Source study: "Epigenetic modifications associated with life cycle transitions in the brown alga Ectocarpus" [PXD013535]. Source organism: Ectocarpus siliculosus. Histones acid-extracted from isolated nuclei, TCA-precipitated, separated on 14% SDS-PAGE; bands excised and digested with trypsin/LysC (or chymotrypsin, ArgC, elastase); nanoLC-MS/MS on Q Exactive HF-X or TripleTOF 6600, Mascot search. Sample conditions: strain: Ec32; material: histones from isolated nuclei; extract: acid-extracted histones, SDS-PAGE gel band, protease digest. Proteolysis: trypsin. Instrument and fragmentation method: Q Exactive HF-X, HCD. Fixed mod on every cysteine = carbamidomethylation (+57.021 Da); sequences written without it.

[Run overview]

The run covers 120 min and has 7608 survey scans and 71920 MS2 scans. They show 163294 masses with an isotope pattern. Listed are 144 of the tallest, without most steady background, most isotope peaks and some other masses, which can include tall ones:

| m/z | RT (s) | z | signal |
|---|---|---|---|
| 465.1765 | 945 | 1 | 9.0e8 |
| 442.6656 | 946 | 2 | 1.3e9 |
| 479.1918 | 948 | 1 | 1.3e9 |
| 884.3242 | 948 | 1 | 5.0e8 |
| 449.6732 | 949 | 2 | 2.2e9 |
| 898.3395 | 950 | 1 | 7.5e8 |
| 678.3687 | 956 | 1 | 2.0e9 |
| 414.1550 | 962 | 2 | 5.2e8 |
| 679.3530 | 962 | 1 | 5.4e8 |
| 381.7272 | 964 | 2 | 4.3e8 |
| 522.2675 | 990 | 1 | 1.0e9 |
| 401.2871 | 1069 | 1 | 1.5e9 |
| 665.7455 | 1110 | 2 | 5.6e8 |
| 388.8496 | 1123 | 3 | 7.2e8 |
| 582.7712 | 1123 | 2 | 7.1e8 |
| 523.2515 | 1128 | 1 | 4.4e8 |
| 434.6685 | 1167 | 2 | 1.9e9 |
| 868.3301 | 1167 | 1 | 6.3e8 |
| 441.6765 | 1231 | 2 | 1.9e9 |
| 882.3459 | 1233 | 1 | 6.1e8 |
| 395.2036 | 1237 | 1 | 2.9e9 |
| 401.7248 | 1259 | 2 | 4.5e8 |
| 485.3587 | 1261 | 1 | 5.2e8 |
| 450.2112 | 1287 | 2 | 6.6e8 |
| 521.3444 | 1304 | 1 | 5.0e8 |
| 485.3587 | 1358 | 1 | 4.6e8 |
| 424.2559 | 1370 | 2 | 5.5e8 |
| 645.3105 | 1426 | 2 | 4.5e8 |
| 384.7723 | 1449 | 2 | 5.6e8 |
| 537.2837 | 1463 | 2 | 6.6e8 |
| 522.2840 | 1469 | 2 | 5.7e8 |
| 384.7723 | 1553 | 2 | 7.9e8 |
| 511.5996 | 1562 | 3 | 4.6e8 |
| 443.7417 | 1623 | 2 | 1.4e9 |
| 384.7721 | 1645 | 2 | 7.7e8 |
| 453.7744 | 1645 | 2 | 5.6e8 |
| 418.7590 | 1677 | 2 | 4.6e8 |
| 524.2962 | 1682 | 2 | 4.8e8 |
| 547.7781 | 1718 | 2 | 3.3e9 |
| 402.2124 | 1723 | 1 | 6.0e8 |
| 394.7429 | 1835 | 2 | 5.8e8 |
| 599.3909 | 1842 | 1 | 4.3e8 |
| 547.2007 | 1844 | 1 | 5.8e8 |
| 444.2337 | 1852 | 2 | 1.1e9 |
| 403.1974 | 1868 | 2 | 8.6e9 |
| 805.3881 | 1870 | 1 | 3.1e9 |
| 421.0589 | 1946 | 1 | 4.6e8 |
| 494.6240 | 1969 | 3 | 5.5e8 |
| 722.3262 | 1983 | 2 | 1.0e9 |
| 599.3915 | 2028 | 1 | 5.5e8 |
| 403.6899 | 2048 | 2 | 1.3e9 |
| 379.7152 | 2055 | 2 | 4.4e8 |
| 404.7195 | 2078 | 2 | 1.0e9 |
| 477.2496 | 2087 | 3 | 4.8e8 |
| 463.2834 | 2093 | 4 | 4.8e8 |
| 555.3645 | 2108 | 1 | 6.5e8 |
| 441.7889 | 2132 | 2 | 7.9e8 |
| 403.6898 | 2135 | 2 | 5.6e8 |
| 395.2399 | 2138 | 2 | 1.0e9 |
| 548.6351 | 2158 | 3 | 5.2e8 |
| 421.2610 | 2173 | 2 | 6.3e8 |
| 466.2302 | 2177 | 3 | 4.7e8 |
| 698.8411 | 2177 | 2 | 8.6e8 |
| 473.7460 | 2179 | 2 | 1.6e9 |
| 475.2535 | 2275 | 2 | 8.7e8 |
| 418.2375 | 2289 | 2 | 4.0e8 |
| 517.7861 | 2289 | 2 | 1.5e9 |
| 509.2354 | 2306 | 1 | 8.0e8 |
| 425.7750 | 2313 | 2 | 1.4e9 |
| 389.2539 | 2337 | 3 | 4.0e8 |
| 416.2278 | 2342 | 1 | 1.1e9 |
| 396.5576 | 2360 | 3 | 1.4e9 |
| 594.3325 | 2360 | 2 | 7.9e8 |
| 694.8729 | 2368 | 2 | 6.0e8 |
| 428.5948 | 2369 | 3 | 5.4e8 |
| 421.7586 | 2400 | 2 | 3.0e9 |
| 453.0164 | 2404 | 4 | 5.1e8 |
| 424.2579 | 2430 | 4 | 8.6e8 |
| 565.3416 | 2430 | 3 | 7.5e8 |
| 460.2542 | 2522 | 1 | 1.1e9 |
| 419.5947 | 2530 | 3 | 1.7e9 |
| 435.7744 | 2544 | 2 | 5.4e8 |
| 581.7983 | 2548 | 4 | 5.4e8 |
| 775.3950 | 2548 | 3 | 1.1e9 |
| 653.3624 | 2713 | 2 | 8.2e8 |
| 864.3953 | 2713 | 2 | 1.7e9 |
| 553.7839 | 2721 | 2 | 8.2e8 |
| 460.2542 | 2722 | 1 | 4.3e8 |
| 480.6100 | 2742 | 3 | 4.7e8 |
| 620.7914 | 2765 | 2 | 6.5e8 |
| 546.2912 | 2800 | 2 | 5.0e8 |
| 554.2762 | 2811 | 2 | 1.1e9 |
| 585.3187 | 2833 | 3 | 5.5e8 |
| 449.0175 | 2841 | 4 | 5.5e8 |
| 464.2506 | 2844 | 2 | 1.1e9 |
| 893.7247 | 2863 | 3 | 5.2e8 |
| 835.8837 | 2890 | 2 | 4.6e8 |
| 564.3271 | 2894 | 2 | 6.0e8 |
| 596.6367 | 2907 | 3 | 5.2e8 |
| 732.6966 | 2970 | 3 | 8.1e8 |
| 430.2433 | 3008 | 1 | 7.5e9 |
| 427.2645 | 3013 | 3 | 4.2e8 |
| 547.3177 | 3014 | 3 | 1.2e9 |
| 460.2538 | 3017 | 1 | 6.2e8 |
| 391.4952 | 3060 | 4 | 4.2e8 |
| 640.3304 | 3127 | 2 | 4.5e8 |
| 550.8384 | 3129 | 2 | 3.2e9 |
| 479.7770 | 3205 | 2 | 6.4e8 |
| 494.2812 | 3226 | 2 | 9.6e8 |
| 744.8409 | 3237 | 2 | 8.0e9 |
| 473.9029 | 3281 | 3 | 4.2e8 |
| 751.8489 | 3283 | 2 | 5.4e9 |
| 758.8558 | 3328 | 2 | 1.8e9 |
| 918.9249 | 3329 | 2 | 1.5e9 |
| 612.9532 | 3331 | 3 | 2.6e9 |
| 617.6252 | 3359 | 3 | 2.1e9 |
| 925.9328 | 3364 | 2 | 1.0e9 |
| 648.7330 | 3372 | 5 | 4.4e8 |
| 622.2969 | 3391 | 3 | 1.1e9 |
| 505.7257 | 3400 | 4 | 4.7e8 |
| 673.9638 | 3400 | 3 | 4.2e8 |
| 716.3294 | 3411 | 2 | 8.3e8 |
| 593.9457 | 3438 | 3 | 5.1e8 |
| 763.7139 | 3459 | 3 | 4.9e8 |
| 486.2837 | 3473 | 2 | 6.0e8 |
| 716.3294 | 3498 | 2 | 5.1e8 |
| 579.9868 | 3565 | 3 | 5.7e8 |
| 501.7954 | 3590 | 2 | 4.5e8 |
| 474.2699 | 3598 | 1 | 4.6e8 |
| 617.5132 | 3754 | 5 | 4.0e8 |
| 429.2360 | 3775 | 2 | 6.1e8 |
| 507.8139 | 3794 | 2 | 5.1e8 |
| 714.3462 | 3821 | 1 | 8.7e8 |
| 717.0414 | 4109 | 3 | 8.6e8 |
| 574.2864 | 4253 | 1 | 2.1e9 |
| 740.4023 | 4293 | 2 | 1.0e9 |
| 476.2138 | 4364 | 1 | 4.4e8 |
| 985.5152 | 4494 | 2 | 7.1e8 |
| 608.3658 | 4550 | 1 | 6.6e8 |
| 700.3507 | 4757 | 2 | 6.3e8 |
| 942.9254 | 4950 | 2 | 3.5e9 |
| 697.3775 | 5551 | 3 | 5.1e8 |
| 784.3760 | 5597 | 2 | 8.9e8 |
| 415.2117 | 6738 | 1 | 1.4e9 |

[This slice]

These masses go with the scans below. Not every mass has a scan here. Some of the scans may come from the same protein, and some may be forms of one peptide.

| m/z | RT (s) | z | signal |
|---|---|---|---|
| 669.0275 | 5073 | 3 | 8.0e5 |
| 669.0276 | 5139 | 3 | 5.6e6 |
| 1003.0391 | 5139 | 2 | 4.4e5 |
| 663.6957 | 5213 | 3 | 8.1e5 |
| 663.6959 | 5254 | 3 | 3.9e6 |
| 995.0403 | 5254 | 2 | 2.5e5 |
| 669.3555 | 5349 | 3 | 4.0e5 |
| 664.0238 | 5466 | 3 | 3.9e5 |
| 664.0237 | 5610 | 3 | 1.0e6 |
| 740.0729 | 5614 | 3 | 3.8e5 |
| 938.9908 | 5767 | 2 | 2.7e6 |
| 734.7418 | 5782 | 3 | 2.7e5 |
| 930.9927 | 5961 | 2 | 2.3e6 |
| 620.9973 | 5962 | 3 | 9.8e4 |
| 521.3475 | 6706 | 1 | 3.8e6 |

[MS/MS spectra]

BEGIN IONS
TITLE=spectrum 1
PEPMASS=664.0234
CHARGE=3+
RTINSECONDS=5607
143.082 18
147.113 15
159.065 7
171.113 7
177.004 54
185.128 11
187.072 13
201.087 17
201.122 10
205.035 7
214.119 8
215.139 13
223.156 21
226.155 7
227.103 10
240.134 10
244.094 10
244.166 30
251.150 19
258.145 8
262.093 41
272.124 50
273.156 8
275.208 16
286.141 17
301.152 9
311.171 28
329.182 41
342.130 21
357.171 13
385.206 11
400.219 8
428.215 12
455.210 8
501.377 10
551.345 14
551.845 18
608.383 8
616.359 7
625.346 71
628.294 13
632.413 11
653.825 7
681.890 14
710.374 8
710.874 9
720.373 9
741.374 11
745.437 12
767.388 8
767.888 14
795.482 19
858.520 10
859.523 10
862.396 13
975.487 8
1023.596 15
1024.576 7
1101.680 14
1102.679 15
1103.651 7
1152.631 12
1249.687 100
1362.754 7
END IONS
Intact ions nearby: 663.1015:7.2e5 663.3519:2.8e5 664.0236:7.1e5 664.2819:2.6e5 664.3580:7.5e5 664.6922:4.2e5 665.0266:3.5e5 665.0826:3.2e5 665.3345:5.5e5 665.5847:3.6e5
Suggested sequence: AN[Deamidated]GLAAEIPEDLYMLIKK [0.98]
Protein: Small ribosomal subunit protein uS15 N-terminal domain-containing protein (Esi_0133_0088, D7FJH0)
Annotation:
  147.113 y1
  275.208 y2
  501.377 y4
  632.413 y5
  795.482 y6
  1023.596 y8
  1152.631 y9
  1249.687 y10
  625.346 y10^2
  1362.754 y11
  681.890 y11^2
  187.072 b2
  244.094 b3
  428.215 b5
  628.294 b7
  741.374 b8
  400.219 a5
  272.124 int(AAE)
  286.141 int(N[Deamidated]GL)
  342.130 int(PED)
  385.206 int(LAAE)

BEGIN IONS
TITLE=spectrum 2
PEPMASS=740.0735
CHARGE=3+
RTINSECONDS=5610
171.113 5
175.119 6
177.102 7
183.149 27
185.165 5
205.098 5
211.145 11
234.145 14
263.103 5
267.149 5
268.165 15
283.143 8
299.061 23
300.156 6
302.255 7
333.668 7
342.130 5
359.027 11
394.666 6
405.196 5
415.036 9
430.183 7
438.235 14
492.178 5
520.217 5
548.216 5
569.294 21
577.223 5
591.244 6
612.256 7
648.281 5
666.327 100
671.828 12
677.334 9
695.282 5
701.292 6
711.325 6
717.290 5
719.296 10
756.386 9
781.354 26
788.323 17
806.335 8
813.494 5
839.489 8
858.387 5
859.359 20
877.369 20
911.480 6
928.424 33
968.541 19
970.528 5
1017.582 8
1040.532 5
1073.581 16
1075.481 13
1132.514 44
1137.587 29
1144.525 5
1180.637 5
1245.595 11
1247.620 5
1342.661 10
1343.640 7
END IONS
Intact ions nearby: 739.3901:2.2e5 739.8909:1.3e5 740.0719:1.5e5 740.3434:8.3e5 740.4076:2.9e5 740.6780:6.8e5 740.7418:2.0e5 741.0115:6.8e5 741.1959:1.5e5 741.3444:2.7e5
Suggested sequence: VLKAN[Deamidated]GLAAEIPEDLYM[Oxidation]LIK [0.65]
Protein: Small ribosomal subunit protein uS15 N-terminal domain-containing protein (Esi_0133_0088, D7FJH0), if the peptide is right
Annotation:
  911.480 y7
  1040.532 y8
  1137.587 y9
  569.294 y9^2
  839.489 b9
  968.541 b10
  1073.581 y9-64
  185.165 a2

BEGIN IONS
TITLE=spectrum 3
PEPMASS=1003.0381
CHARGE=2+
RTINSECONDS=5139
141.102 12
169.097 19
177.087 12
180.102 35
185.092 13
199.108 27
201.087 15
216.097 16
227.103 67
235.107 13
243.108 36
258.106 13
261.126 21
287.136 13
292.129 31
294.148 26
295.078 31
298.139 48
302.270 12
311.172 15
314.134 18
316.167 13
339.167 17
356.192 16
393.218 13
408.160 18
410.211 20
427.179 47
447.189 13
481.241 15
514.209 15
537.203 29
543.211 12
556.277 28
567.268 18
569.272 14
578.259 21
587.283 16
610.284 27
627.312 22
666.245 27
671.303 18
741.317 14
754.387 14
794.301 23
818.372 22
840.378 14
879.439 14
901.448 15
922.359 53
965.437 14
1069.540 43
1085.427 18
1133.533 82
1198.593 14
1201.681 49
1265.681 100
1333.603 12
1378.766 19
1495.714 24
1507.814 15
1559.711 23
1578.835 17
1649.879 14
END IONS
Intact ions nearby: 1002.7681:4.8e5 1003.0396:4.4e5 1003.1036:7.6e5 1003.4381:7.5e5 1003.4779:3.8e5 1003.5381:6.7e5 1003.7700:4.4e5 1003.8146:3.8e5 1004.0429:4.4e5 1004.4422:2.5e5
Suggested sequence: ANGLAAEIPEDLYM[Oxidation]LIKK [0.90]
Protein: Small ribosomal subunit protein uS15 N-terminal domain-containing protein (Esi_0133_0088, D7FJH0)
Annotation:
  1265.681 y10
  1378.766 y11
  1507.814 y12
  1578.835 y13
  1649.879 y14
  243.108 b3
  356.192 b4
  627.312 b7
  1201.681 y10-64
  339.167 b4-17
  481.241 b6-17
  610.284 b7-17

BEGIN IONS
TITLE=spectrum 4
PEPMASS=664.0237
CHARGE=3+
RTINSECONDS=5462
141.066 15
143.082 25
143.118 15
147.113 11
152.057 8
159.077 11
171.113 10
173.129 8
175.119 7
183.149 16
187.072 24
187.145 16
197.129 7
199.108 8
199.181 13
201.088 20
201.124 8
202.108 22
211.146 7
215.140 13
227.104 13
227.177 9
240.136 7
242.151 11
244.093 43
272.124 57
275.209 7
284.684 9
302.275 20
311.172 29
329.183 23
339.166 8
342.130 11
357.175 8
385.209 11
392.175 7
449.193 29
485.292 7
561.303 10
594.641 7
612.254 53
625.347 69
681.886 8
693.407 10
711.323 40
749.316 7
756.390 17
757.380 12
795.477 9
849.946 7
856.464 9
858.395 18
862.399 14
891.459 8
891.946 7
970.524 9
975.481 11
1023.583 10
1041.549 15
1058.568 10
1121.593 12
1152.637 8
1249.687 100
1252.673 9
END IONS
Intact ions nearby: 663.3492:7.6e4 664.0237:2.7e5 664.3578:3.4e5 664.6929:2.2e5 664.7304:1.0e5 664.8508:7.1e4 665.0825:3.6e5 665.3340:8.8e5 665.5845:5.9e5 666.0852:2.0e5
The same precursor as scan 1, but 2 min earlier. The peaks in common include that scan's y1, y2, y6, y8, y9, y10, y10^2 and y11^2.
Suggested sequence: AN[Deamidated]GLAAEIPEDLYMLIKK [0.98]
Protein: Small ribosomal subunit protein uS15 N-terminal domain-containing protein (Esi_0133_0088, D7FJH0)
Annotation:
  147.113 y1
  275.209 y2
  795.477 y6
  1023.583 y8
  1152.637 y9
  1249.687 y10
  625.347 y10^2
  681.886 y11^2
  187.072 b2
  244.093 b3
  357.175 b4
  339.166 b4-18
  159.077 a2
  329.183 a4
  242.151 int(GLA)
  272.124 int(AAE)
  342.130 int(PED)
  385.209 int(LAAE)
  749.316 int(PEDLYM)

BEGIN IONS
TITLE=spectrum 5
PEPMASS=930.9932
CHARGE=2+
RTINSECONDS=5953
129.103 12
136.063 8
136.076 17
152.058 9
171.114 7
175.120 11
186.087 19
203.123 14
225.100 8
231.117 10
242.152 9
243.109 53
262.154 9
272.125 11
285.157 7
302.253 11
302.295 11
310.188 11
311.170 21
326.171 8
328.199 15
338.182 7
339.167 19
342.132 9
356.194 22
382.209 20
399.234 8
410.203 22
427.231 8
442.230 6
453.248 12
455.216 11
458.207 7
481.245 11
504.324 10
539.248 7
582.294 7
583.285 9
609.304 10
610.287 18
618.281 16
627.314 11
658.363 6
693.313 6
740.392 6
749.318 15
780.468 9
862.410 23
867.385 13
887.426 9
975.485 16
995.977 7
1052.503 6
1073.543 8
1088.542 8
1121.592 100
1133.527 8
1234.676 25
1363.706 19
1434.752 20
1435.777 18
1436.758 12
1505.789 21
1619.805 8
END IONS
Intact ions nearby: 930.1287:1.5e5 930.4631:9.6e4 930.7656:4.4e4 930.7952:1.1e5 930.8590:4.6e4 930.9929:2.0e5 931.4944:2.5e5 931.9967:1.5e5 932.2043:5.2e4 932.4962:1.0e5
Against scan 3, the neutral mass is about 144.09 Da lighter. Recurring here: scan 3's b3, b4 and b7. Shifted by that mass: that scan's y10 to 1121.592 (y9 here), y11 to 1234.676 (y10 here), y12 to 1363.706 (y11 here), y13 to 1434.752 (y12 here), y14 to 1505.789 (y13 here).
Suggested sequence: ANGLAAEIPEDLYMLIK [0.98]
Protein: Small ribosomal subunit protein uS15 N-terminal domain-containing protein (Esi_0133_0088, D7FJH0)
Annotation:
  504.324 y4
  780.468 y6
  1121.592 y9
  1234.676 y10
  1363.706 y11
  1434.752 y12
  1505.789 y13
  186.087 b2
  243.109 b3
  356.194 b4
  427.231 b5
  627.314 b7
  740.392 b8
  129.103 y1-18
  225.100 b3-18
  338.182 b4-18
  339.167 b4-17
  410.203 b5-17
  481.245 b6-17
  609.304 b7-18
  610.287 b7-17
  328.199 a4
  399.234 a5
  171.114 int(GL)
  242.152 int(GLA)
  272.125 int(AAE)
  285.157 int(NGL)
  342.132 int(PED)
  455.216 int(IPED)
  618.281 int(PEDLY)
  749.318 int(PEDLYM)
  136.076 Y immonium

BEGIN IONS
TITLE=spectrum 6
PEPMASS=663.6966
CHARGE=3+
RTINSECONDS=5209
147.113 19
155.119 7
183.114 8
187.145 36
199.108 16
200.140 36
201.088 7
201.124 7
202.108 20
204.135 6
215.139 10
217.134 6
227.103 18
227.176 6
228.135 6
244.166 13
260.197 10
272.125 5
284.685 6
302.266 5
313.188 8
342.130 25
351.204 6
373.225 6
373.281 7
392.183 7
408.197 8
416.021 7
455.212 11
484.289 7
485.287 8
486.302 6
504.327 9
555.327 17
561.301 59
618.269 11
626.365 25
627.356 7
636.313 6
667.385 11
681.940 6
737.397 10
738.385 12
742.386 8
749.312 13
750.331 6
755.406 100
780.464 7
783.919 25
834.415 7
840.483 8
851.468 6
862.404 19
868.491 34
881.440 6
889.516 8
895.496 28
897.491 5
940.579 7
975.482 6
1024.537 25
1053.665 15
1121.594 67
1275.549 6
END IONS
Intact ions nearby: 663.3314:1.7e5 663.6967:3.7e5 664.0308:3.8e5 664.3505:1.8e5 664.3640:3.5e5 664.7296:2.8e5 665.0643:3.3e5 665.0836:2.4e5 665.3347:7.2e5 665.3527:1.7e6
Against scan 5, this peptide measures about 128.10 Da heavier. Recurring here: scan 5's y4, y6 and y9. Moved by the same mass: scan 5's b4 to 484.289 (b5 here), b5 to 555.327 (b6 here), b7 to 755.406 (b8 here), b8 to 868.491 (b9 here).
Suggested sequence: KANGLAAEIPEDLYMLIK [0.99]
Protein: Small ribosomal subunit protein uS15 N-terminal domain-containing protein (Esi_0133_0088, D7FJH0)
Annotation:
  147.113 y1
  260.197 y2
  373.281 y3
  187.145 y3^2
  504.327 y4
  667.385 y5
  780.464 y6
  895.496 y7
  1024.537 y8
  1121.594 y9
  561.301 y9^2
  200.140 b2
  484.289 b5
  555.327 b6
  626.365 b7
  755.406 b8
  868.491 b9
  183.114 b2-17
  737.397 b8-18
  738.385 b8-17
  851.468 b9-17
  199.108 int(PE-28)
  201.088 int(AE)
  227.103 int(PE)
  227.176 int(LI)
  272.125 int(AAE)
  313.188 int(GLAA)
  342.130 int(PED)
  392.183 int(DLY)
  408.197 int(LYM)
  455.212 int(IPED)

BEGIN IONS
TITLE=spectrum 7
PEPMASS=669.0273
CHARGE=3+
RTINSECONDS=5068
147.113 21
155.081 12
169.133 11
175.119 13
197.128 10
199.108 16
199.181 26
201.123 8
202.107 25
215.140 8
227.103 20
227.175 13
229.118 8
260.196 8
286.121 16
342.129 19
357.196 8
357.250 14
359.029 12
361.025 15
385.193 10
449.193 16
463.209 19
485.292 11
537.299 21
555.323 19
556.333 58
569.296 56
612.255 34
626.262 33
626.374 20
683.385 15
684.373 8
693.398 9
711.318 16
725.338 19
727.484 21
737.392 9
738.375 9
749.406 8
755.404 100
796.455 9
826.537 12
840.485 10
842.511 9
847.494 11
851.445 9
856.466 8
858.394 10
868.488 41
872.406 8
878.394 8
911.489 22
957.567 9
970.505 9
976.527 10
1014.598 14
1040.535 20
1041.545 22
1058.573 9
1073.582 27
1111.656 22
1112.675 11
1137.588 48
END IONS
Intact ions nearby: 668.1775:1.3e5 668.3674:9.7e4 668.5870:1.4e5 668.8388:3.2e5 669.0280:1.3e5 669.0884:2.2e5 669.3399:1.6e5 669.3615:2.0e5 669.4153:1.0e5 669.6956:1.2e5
Relative to scan 6, the neutral mass is about 15.99 Da heavier. Recurring here: that scan's b6, b8, b9, y1 and y2. Shifted by that mass: scan 6's y5 to 683.385, y6 to 796.455, y7 to 911.489, y8 to 1040.535, y9 to 1137.588.
Suggested sequence: KANGLAAEIPEDLYM[Oxidation]LIK [0.99]
Protein: Small ribosomal subunit protein uS15 N-terminal domain-containing protein (Esi_0133_0088, D7FJH0)
Annotation:
  147.113 y1
  260.196 y2
  683.385 y5
  796.455 y6
  911.489 y7
  1040.535 y8
  1137.588 y9
  569.296 y9^2
  555.323 b6
  755.404 b8
  868.488 b9
  847.494 y7-64
  1073.582 y9-64
  537.299 y9-64^2
  737.392 b8-18
  738.375 b8-17
  342.129 int(PED)
  1041.545 y8 13C

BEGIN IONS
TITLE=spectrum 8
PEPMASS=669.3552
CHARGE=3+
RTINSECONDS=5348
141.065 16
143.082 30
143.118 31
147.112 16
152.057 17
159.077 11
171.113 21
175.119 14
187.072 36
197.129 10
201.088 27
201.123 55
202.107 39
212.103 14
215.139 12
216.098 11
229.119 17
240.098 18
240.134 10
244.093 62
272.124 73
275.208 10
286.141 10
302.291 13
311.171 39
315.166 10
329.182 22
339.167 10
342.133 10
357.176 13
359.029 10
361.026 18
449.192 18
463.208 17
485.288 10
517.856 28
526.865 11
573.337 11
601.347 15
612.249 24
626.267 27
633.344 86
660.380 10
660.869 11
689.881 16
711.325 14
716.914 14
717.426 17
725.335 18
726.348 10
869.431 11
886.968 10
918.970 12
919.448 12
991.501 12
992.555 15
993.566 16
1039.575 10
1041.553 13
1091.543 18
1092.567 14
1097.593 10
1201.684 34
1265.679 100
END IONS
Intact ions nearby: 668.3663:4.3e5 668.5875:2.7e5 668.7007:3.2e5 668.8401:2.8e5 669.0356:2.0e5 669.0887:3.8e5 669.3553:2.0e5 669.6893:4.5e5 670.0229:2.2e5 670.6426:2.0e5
Relative to scan 3, this peptide measures about 0.98 Da heavier. Shared peaks include scan 3's y10. Moved by the same mass: that scan's b3 to 244.093, b4 to 357.176.
Suggested sequence: AN[Deamidated]GLAAEIPEDLYM[Oxidation]LIKK [0.90]
Protein: Small ribosomal subunit protein uS15 N-terminal domain-containing protein (Esi_0133_0088, D7FJH0)
Annotation:
  147.112 y1
  275.208 y2
  1039.575 y8
  1265.679 y10
  633.344 y10^2
  689.881 y11^2
  187.072 b2
  244.093 b3
  357.176 b4
  1201.684 y10-64
  601.347 y10-64^2
  339.167 b4-18
  159.077 a2
  216.098 a3
  329.182 a4
  272.124 int(AAE)
  286.141 int(N[Deamidated]GL)

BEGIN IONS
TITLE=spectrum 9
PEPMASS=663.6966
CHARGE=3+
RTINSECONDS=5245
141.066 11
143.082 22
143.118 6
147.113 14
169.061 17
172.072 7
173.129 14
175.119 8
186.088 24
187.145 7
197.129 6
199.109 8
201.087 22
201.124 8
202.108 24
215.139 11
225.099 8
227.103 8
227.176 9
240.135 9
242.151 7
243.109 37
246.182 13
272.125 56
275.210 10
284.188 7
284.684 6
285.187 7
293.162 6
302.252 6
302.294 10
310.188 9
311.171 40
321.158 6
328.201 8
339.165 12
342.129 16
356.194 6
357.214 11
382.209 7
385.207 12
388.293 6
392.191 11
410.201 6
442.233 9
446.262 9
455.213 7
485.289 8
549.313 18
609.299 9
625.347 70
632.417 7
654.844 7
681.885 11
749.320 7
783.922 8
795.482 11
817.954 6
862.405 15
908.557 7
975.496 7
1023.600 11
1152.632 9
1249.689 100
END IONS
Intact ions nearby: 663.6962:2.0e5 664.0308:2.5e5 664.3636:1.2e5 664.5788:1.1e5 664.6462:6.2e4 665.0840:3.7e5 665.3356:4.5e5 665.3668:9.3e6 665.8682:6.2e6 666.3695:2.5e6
Against scan 1, this peptide measures about 0.98 Da lighter. Recurring here: scan 1's y2, y5, y6, y8, y9, y10, y10^2 and y11^2. Shifted by that mass: that scan's b2 to 186.088, b3 to 243.109.
Suggested sequence: ANGLAAEIPEDLYMLIKK [0.99]
Protein: Small ribosomal subunit protein uS15 N-terminal domain-containing protein (Esi_0133_0088, D7FJH0)
Annotation:
  147.113 y1
  275.210 y2
  388.293 y3
  632.417 y5
  795.482 y6
  908.557 y7
  1023.600 y8
  1152.632 y9
  1249.689 y10
  625.347 y10^2
  681.885 y11^2
  186.088 b2
  243.109 b3
  356.194 b4
  169.061 b2-17
  225.099 b3-18
  339.165 b4-17
  410.201 b5-17
  609.299 b7-18
  328.201 a4
  143.082 int(AA)
  172.072 int(NG)
  199.109 int(PE-28)
  201.087 int(AE)
  227.103 int(PE)
  227.176 int(LI)
  242.151 int(GLA)
  272.125 int(AAE)
  342.129 int(PED)
  385.207 int(LAAE)
  455.213 int(IPED)
  749.320 int(PEDLYM)

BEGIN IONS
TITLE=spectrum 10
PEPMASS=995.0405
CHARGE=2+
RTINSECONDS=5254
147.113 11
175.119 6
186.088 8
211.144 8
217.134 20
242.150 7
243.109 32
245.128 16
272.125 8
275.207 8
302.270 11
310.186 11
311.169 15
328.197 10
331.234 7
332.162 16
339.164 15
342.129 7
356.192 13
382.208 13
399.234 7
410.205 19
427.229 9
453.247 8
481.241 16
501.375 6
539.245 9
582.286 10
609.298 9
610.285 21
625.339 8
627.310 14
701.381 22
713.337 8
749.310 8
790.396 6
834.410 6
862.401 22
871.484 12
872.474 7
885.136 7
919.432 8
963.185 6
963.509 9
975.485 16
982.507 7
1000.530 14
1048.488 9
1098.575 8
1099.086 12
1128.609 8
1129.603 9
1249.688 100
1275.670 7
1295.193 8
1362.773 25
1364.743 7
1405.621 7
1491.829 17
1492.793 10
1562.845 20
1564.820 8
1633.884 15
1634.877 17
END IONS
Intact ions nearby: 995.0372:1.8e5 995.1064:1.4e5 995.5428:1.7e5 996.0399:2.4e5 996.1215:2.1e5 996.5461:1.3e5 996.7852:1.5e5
Same neutral mass as scan 9, in a different charge state and at about the same time. The peaks in common include that scan's b2, b3, b4, y1, y2, y10 and y10^2.
Suggested sequence: ANGLAAEIPEDLYMLIKK [0.98]
Protein: Small ribosomal subunit protein uS15 N-terminal domain-containing protein (Esi_0133_0088, D7FJH0)
Annotation:
  147.113 y1
  275.207 y2
  501.375 y4
  1249.688 y10
  625.339 y10^2
  1362.773 y11
  1491.829 y12
  1562.845 y13
  1633.884 y14
  186.088 b2
  243.109 b3
  356.192 b4
  427.229 b5
  627.310 b7
  339.164 b4-17
  410.205 b5-17
  481.241 b6-17
  609.298 b7-18
  610.285 b7-17
  328.197 a4
  399.234 a5
  211.144 int(IP)
  242.150 int(GLA)
  272.125 int(AAE)
  342.129 int(PED)
  1634.877 y14 13C

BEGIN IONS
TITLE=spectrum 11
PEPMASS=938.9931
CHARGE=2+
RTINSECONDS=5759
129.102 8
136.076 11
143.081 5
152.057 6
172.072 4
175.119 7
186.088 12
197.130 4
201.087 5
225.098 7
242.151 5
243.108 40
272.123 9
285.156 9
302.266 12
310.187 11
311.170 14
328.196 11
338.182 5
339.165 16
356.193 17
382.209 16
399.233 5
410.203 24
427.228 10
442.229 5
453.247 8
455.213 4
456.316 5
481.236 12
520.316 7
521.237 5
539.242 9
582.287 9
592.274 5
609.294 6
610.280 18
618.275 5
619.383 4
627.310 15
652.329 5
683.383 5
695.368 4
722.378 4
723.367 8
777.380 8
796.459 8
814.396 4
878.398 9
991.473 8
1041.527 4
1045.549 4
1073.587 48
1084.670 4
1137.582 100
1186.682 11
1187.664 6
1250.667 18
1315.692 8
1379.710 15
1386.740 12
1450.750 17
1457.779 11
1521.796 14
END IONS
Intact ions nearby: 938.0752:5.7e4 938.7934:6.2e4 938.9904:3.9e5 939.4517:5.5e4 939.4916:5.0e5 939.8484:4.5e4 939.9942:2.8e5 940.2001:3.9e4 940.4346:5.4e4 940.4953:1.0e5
Relative to scan 5, this peptide measures about 16.00 Da heavier. The peaks in common include scan 5's b2, b3, b4, b5 and b7. Moved by the same mass: scan 5's y4 to 520.316, y6 to 796.459, y9 to 1137.582, y10 to 1250.667, y11 to 1379.710.
Suggested sequence: ANGLAAEIPEDLYM[Oxidation]LIK [0.95]
Protein: Small ribosomal subunit protein uS15 N-terminal domain-containing protein (Esi_0133_0088, D7FJH0)
Annotation:
  520.316 y4
  683.383 y5
  796.459 y6
  1137.582 y9
  1250.667 y10
  1379.710 y11
  1450.750 y12
  1521.796 y13
  186.088 b2
  243.108 b3
  356.193 b4
  427.228 b5
  627.310 b7
  129.102 y1-18
  456.316 y4-64
  619.383 y5-64
  1073.587 y9-64
  225.098 b3-18
  338.182 b4-18
  339.165 b4-17
  410.203 b5-17
  481.236 b6-17
  609.294 b7-18
  610.280 b7-17
  722.378 b8-18
  723.367 b8-17
  328.196 a4
  399.233 a5
  143.081 int(AA)
  172.072 int(NG)
  201.087 int(AE)
  242.151 int(GLA)
  272.123 int(AAE)
  285.156 int(NGL)
  455.213 int(IPED)
  618.275 int(PEDLY)
  136.076 Y immonium

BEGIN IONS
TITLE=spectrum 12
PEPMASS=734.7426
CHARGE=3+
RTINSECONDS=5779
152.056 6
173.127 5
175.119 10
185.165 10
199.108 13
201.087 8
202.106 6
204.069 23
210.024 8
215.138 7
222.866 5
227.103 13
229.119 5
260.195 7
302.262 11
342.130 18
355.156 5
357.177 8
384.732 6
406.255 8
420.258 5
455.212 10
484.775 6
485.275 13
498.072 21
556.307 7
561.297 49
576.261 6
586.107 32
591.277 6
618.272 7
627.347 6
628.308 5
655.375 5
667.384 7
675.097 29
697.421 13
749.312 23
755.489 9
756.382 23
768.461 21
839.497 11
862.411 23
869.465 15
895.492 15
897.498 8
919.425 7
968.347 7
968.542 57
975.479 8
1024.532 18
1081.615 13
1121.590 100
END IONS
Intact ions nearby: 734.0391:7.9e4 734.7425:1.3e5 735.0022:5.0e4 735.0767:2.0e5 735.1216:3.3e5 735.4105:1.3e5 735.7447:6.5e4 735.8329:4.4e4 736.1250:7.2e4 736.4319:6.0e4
Relative to scan 6, the neutral mass is about 213.14 Da heavier. Recurring here: scan 6's y2, y5, y7, y8, y9 and y9^2. Moved by the same mass: scan 6's b5 to 697.421 (b7 here), b6 to 768.461 (b8 here), b7 to 839.497 (b9 here), b8 to 968.542 (b10 here), b9 to 1081.615 (b11 here).
Suggested sequence: VLKAN[Deamidated]GLAAEIPEDLYMLIK [0.80]
Protein: Small ribosomal subunit protein uS15 N-terminal domain-containing protein (Esi_0133_0088, D7FJH0), if the peptide is right
Annotation:
  260.195 y2
  667.384 y5
  895.492 y7
  1024.532 y8
  1121.590 y9
  561.297 y9^2
  697.421 b7
  768.461 b8
  384.732 b8^2
  839.497 b9
  420.258 b9^2
  968.542 b10
  484.775 b10^2
  1081.615 b11
  185.165 a2
  199.108 int(PE-28)
  201.087 int(AE)
  227.103 int(PE)
  229.119 int(DL)
  342.130 int(PED)
  357.177 int(AN[Deamidated]GL)
  455.212 int(IPED)
  618.272 int(PEDLY)
  749.312 int(PEDLYM)

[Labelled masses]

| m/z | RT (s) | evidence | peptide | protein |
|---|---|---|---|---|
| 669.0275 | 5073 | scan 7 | KANGLAAEIPEDLYM[Oxidation]LIK | Small ribosomal subunit protein uS15 N-terminal domain-containing protein (D7FJH0) |
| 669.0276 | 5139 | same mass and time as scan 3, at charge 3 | ANGLAAEIPEDLYM[Oxidation]LIKK | Small ribosomal subunit protein uS15 N-terminal domain-containing protein (D7FJH0) |
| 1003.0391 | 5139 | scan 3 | ANGLAAEIPEDLYM[Oxidation]LIKK | Small ribosomal subunit protein uS15 N-terminal domain-containing protein (D7FJH0) |
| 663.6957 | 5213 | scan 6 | KANGLAAEIPEDLYMLIK | Small ribosomal subunit protein uS15 N-terminal domain-containing protein (D7FJH0) |
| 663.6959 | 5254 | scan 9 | ANGLAAEIPEDLYMLIKK | Small ribosomal subunit protein uS15 N-terminal domain-containing protein (D7FJH0) |
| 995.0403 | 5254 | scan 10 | ANGLAAEIPEDLYMLIKK | Small ribosomal subunit protein uS15 N-terminal domain-containing protein (D7FJH0) |
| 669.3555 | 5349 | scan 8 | AN[Deamidated]GLAAEIPEDLYM[Oxidation]LIKK | Small ribosomal subunit protein uS15 N-terminal domain-containing protein (D7FJH0) |
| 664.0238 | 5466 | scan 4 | AN[Deamidated]GLAAEIPEDLYMLIKK | Small ribosomal subunit protein uS15 N-terminal domain-containing protein (D7FJH0) |
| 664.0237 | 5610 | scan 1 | AN[Deamidated]GLAAEIPEDLYMLIKK | Small ribosomal subunit protein uS15 N-terminal domain-containing protein (D7FJH0) |
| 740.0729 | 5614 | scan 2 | VLKAN[Deamidated]GLAAEIPEDLYM[Oxidation]LIK (uncertain) | Small ribosomal subunit protein uS15 N-terminal domain-containing protein (D7FJH0), if the peptide is right |
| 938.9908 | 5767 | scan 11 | ANGLAAEIPEDLYM[Oxidation]LIK | Small ribosomal subunit protein uS15 N-terminal domain-containing protein (D7FJH0) |
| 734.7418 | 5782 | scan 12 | VLKAN[Deamidated]GLAAEIPEDLYMLIK (uncertain) | Small ribosomal subunit protein uS15 N-terminal domain-containing protein (D7FJH0), if the peptide is right |
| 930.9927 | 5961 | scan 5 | ANGLAAEIPEDLYMLIK | Small ribosomal subunit protein uS15 N-terminal domain-containing protein (D7FJH0) |
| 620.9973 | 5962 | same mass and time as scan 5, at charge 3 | ANGLAAEIPEDLYMLIK | Small ribosomal subunit protein uS15 N-terminal domain-containing protein (D7FJH0) |
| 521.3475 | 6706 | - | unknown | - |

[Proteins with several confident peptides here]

- Scans 1, 3, 4, 5, 6, 7, 8, 9, 10 and 11: 3 peptides of Small ribosomal subunit protein uS15 N-terminal domain-containing protein (Esi_0133_0088, D7FJH0). These scans cover residues 106-124 of its 181 residues. Scans 2 and 12 may belong here too.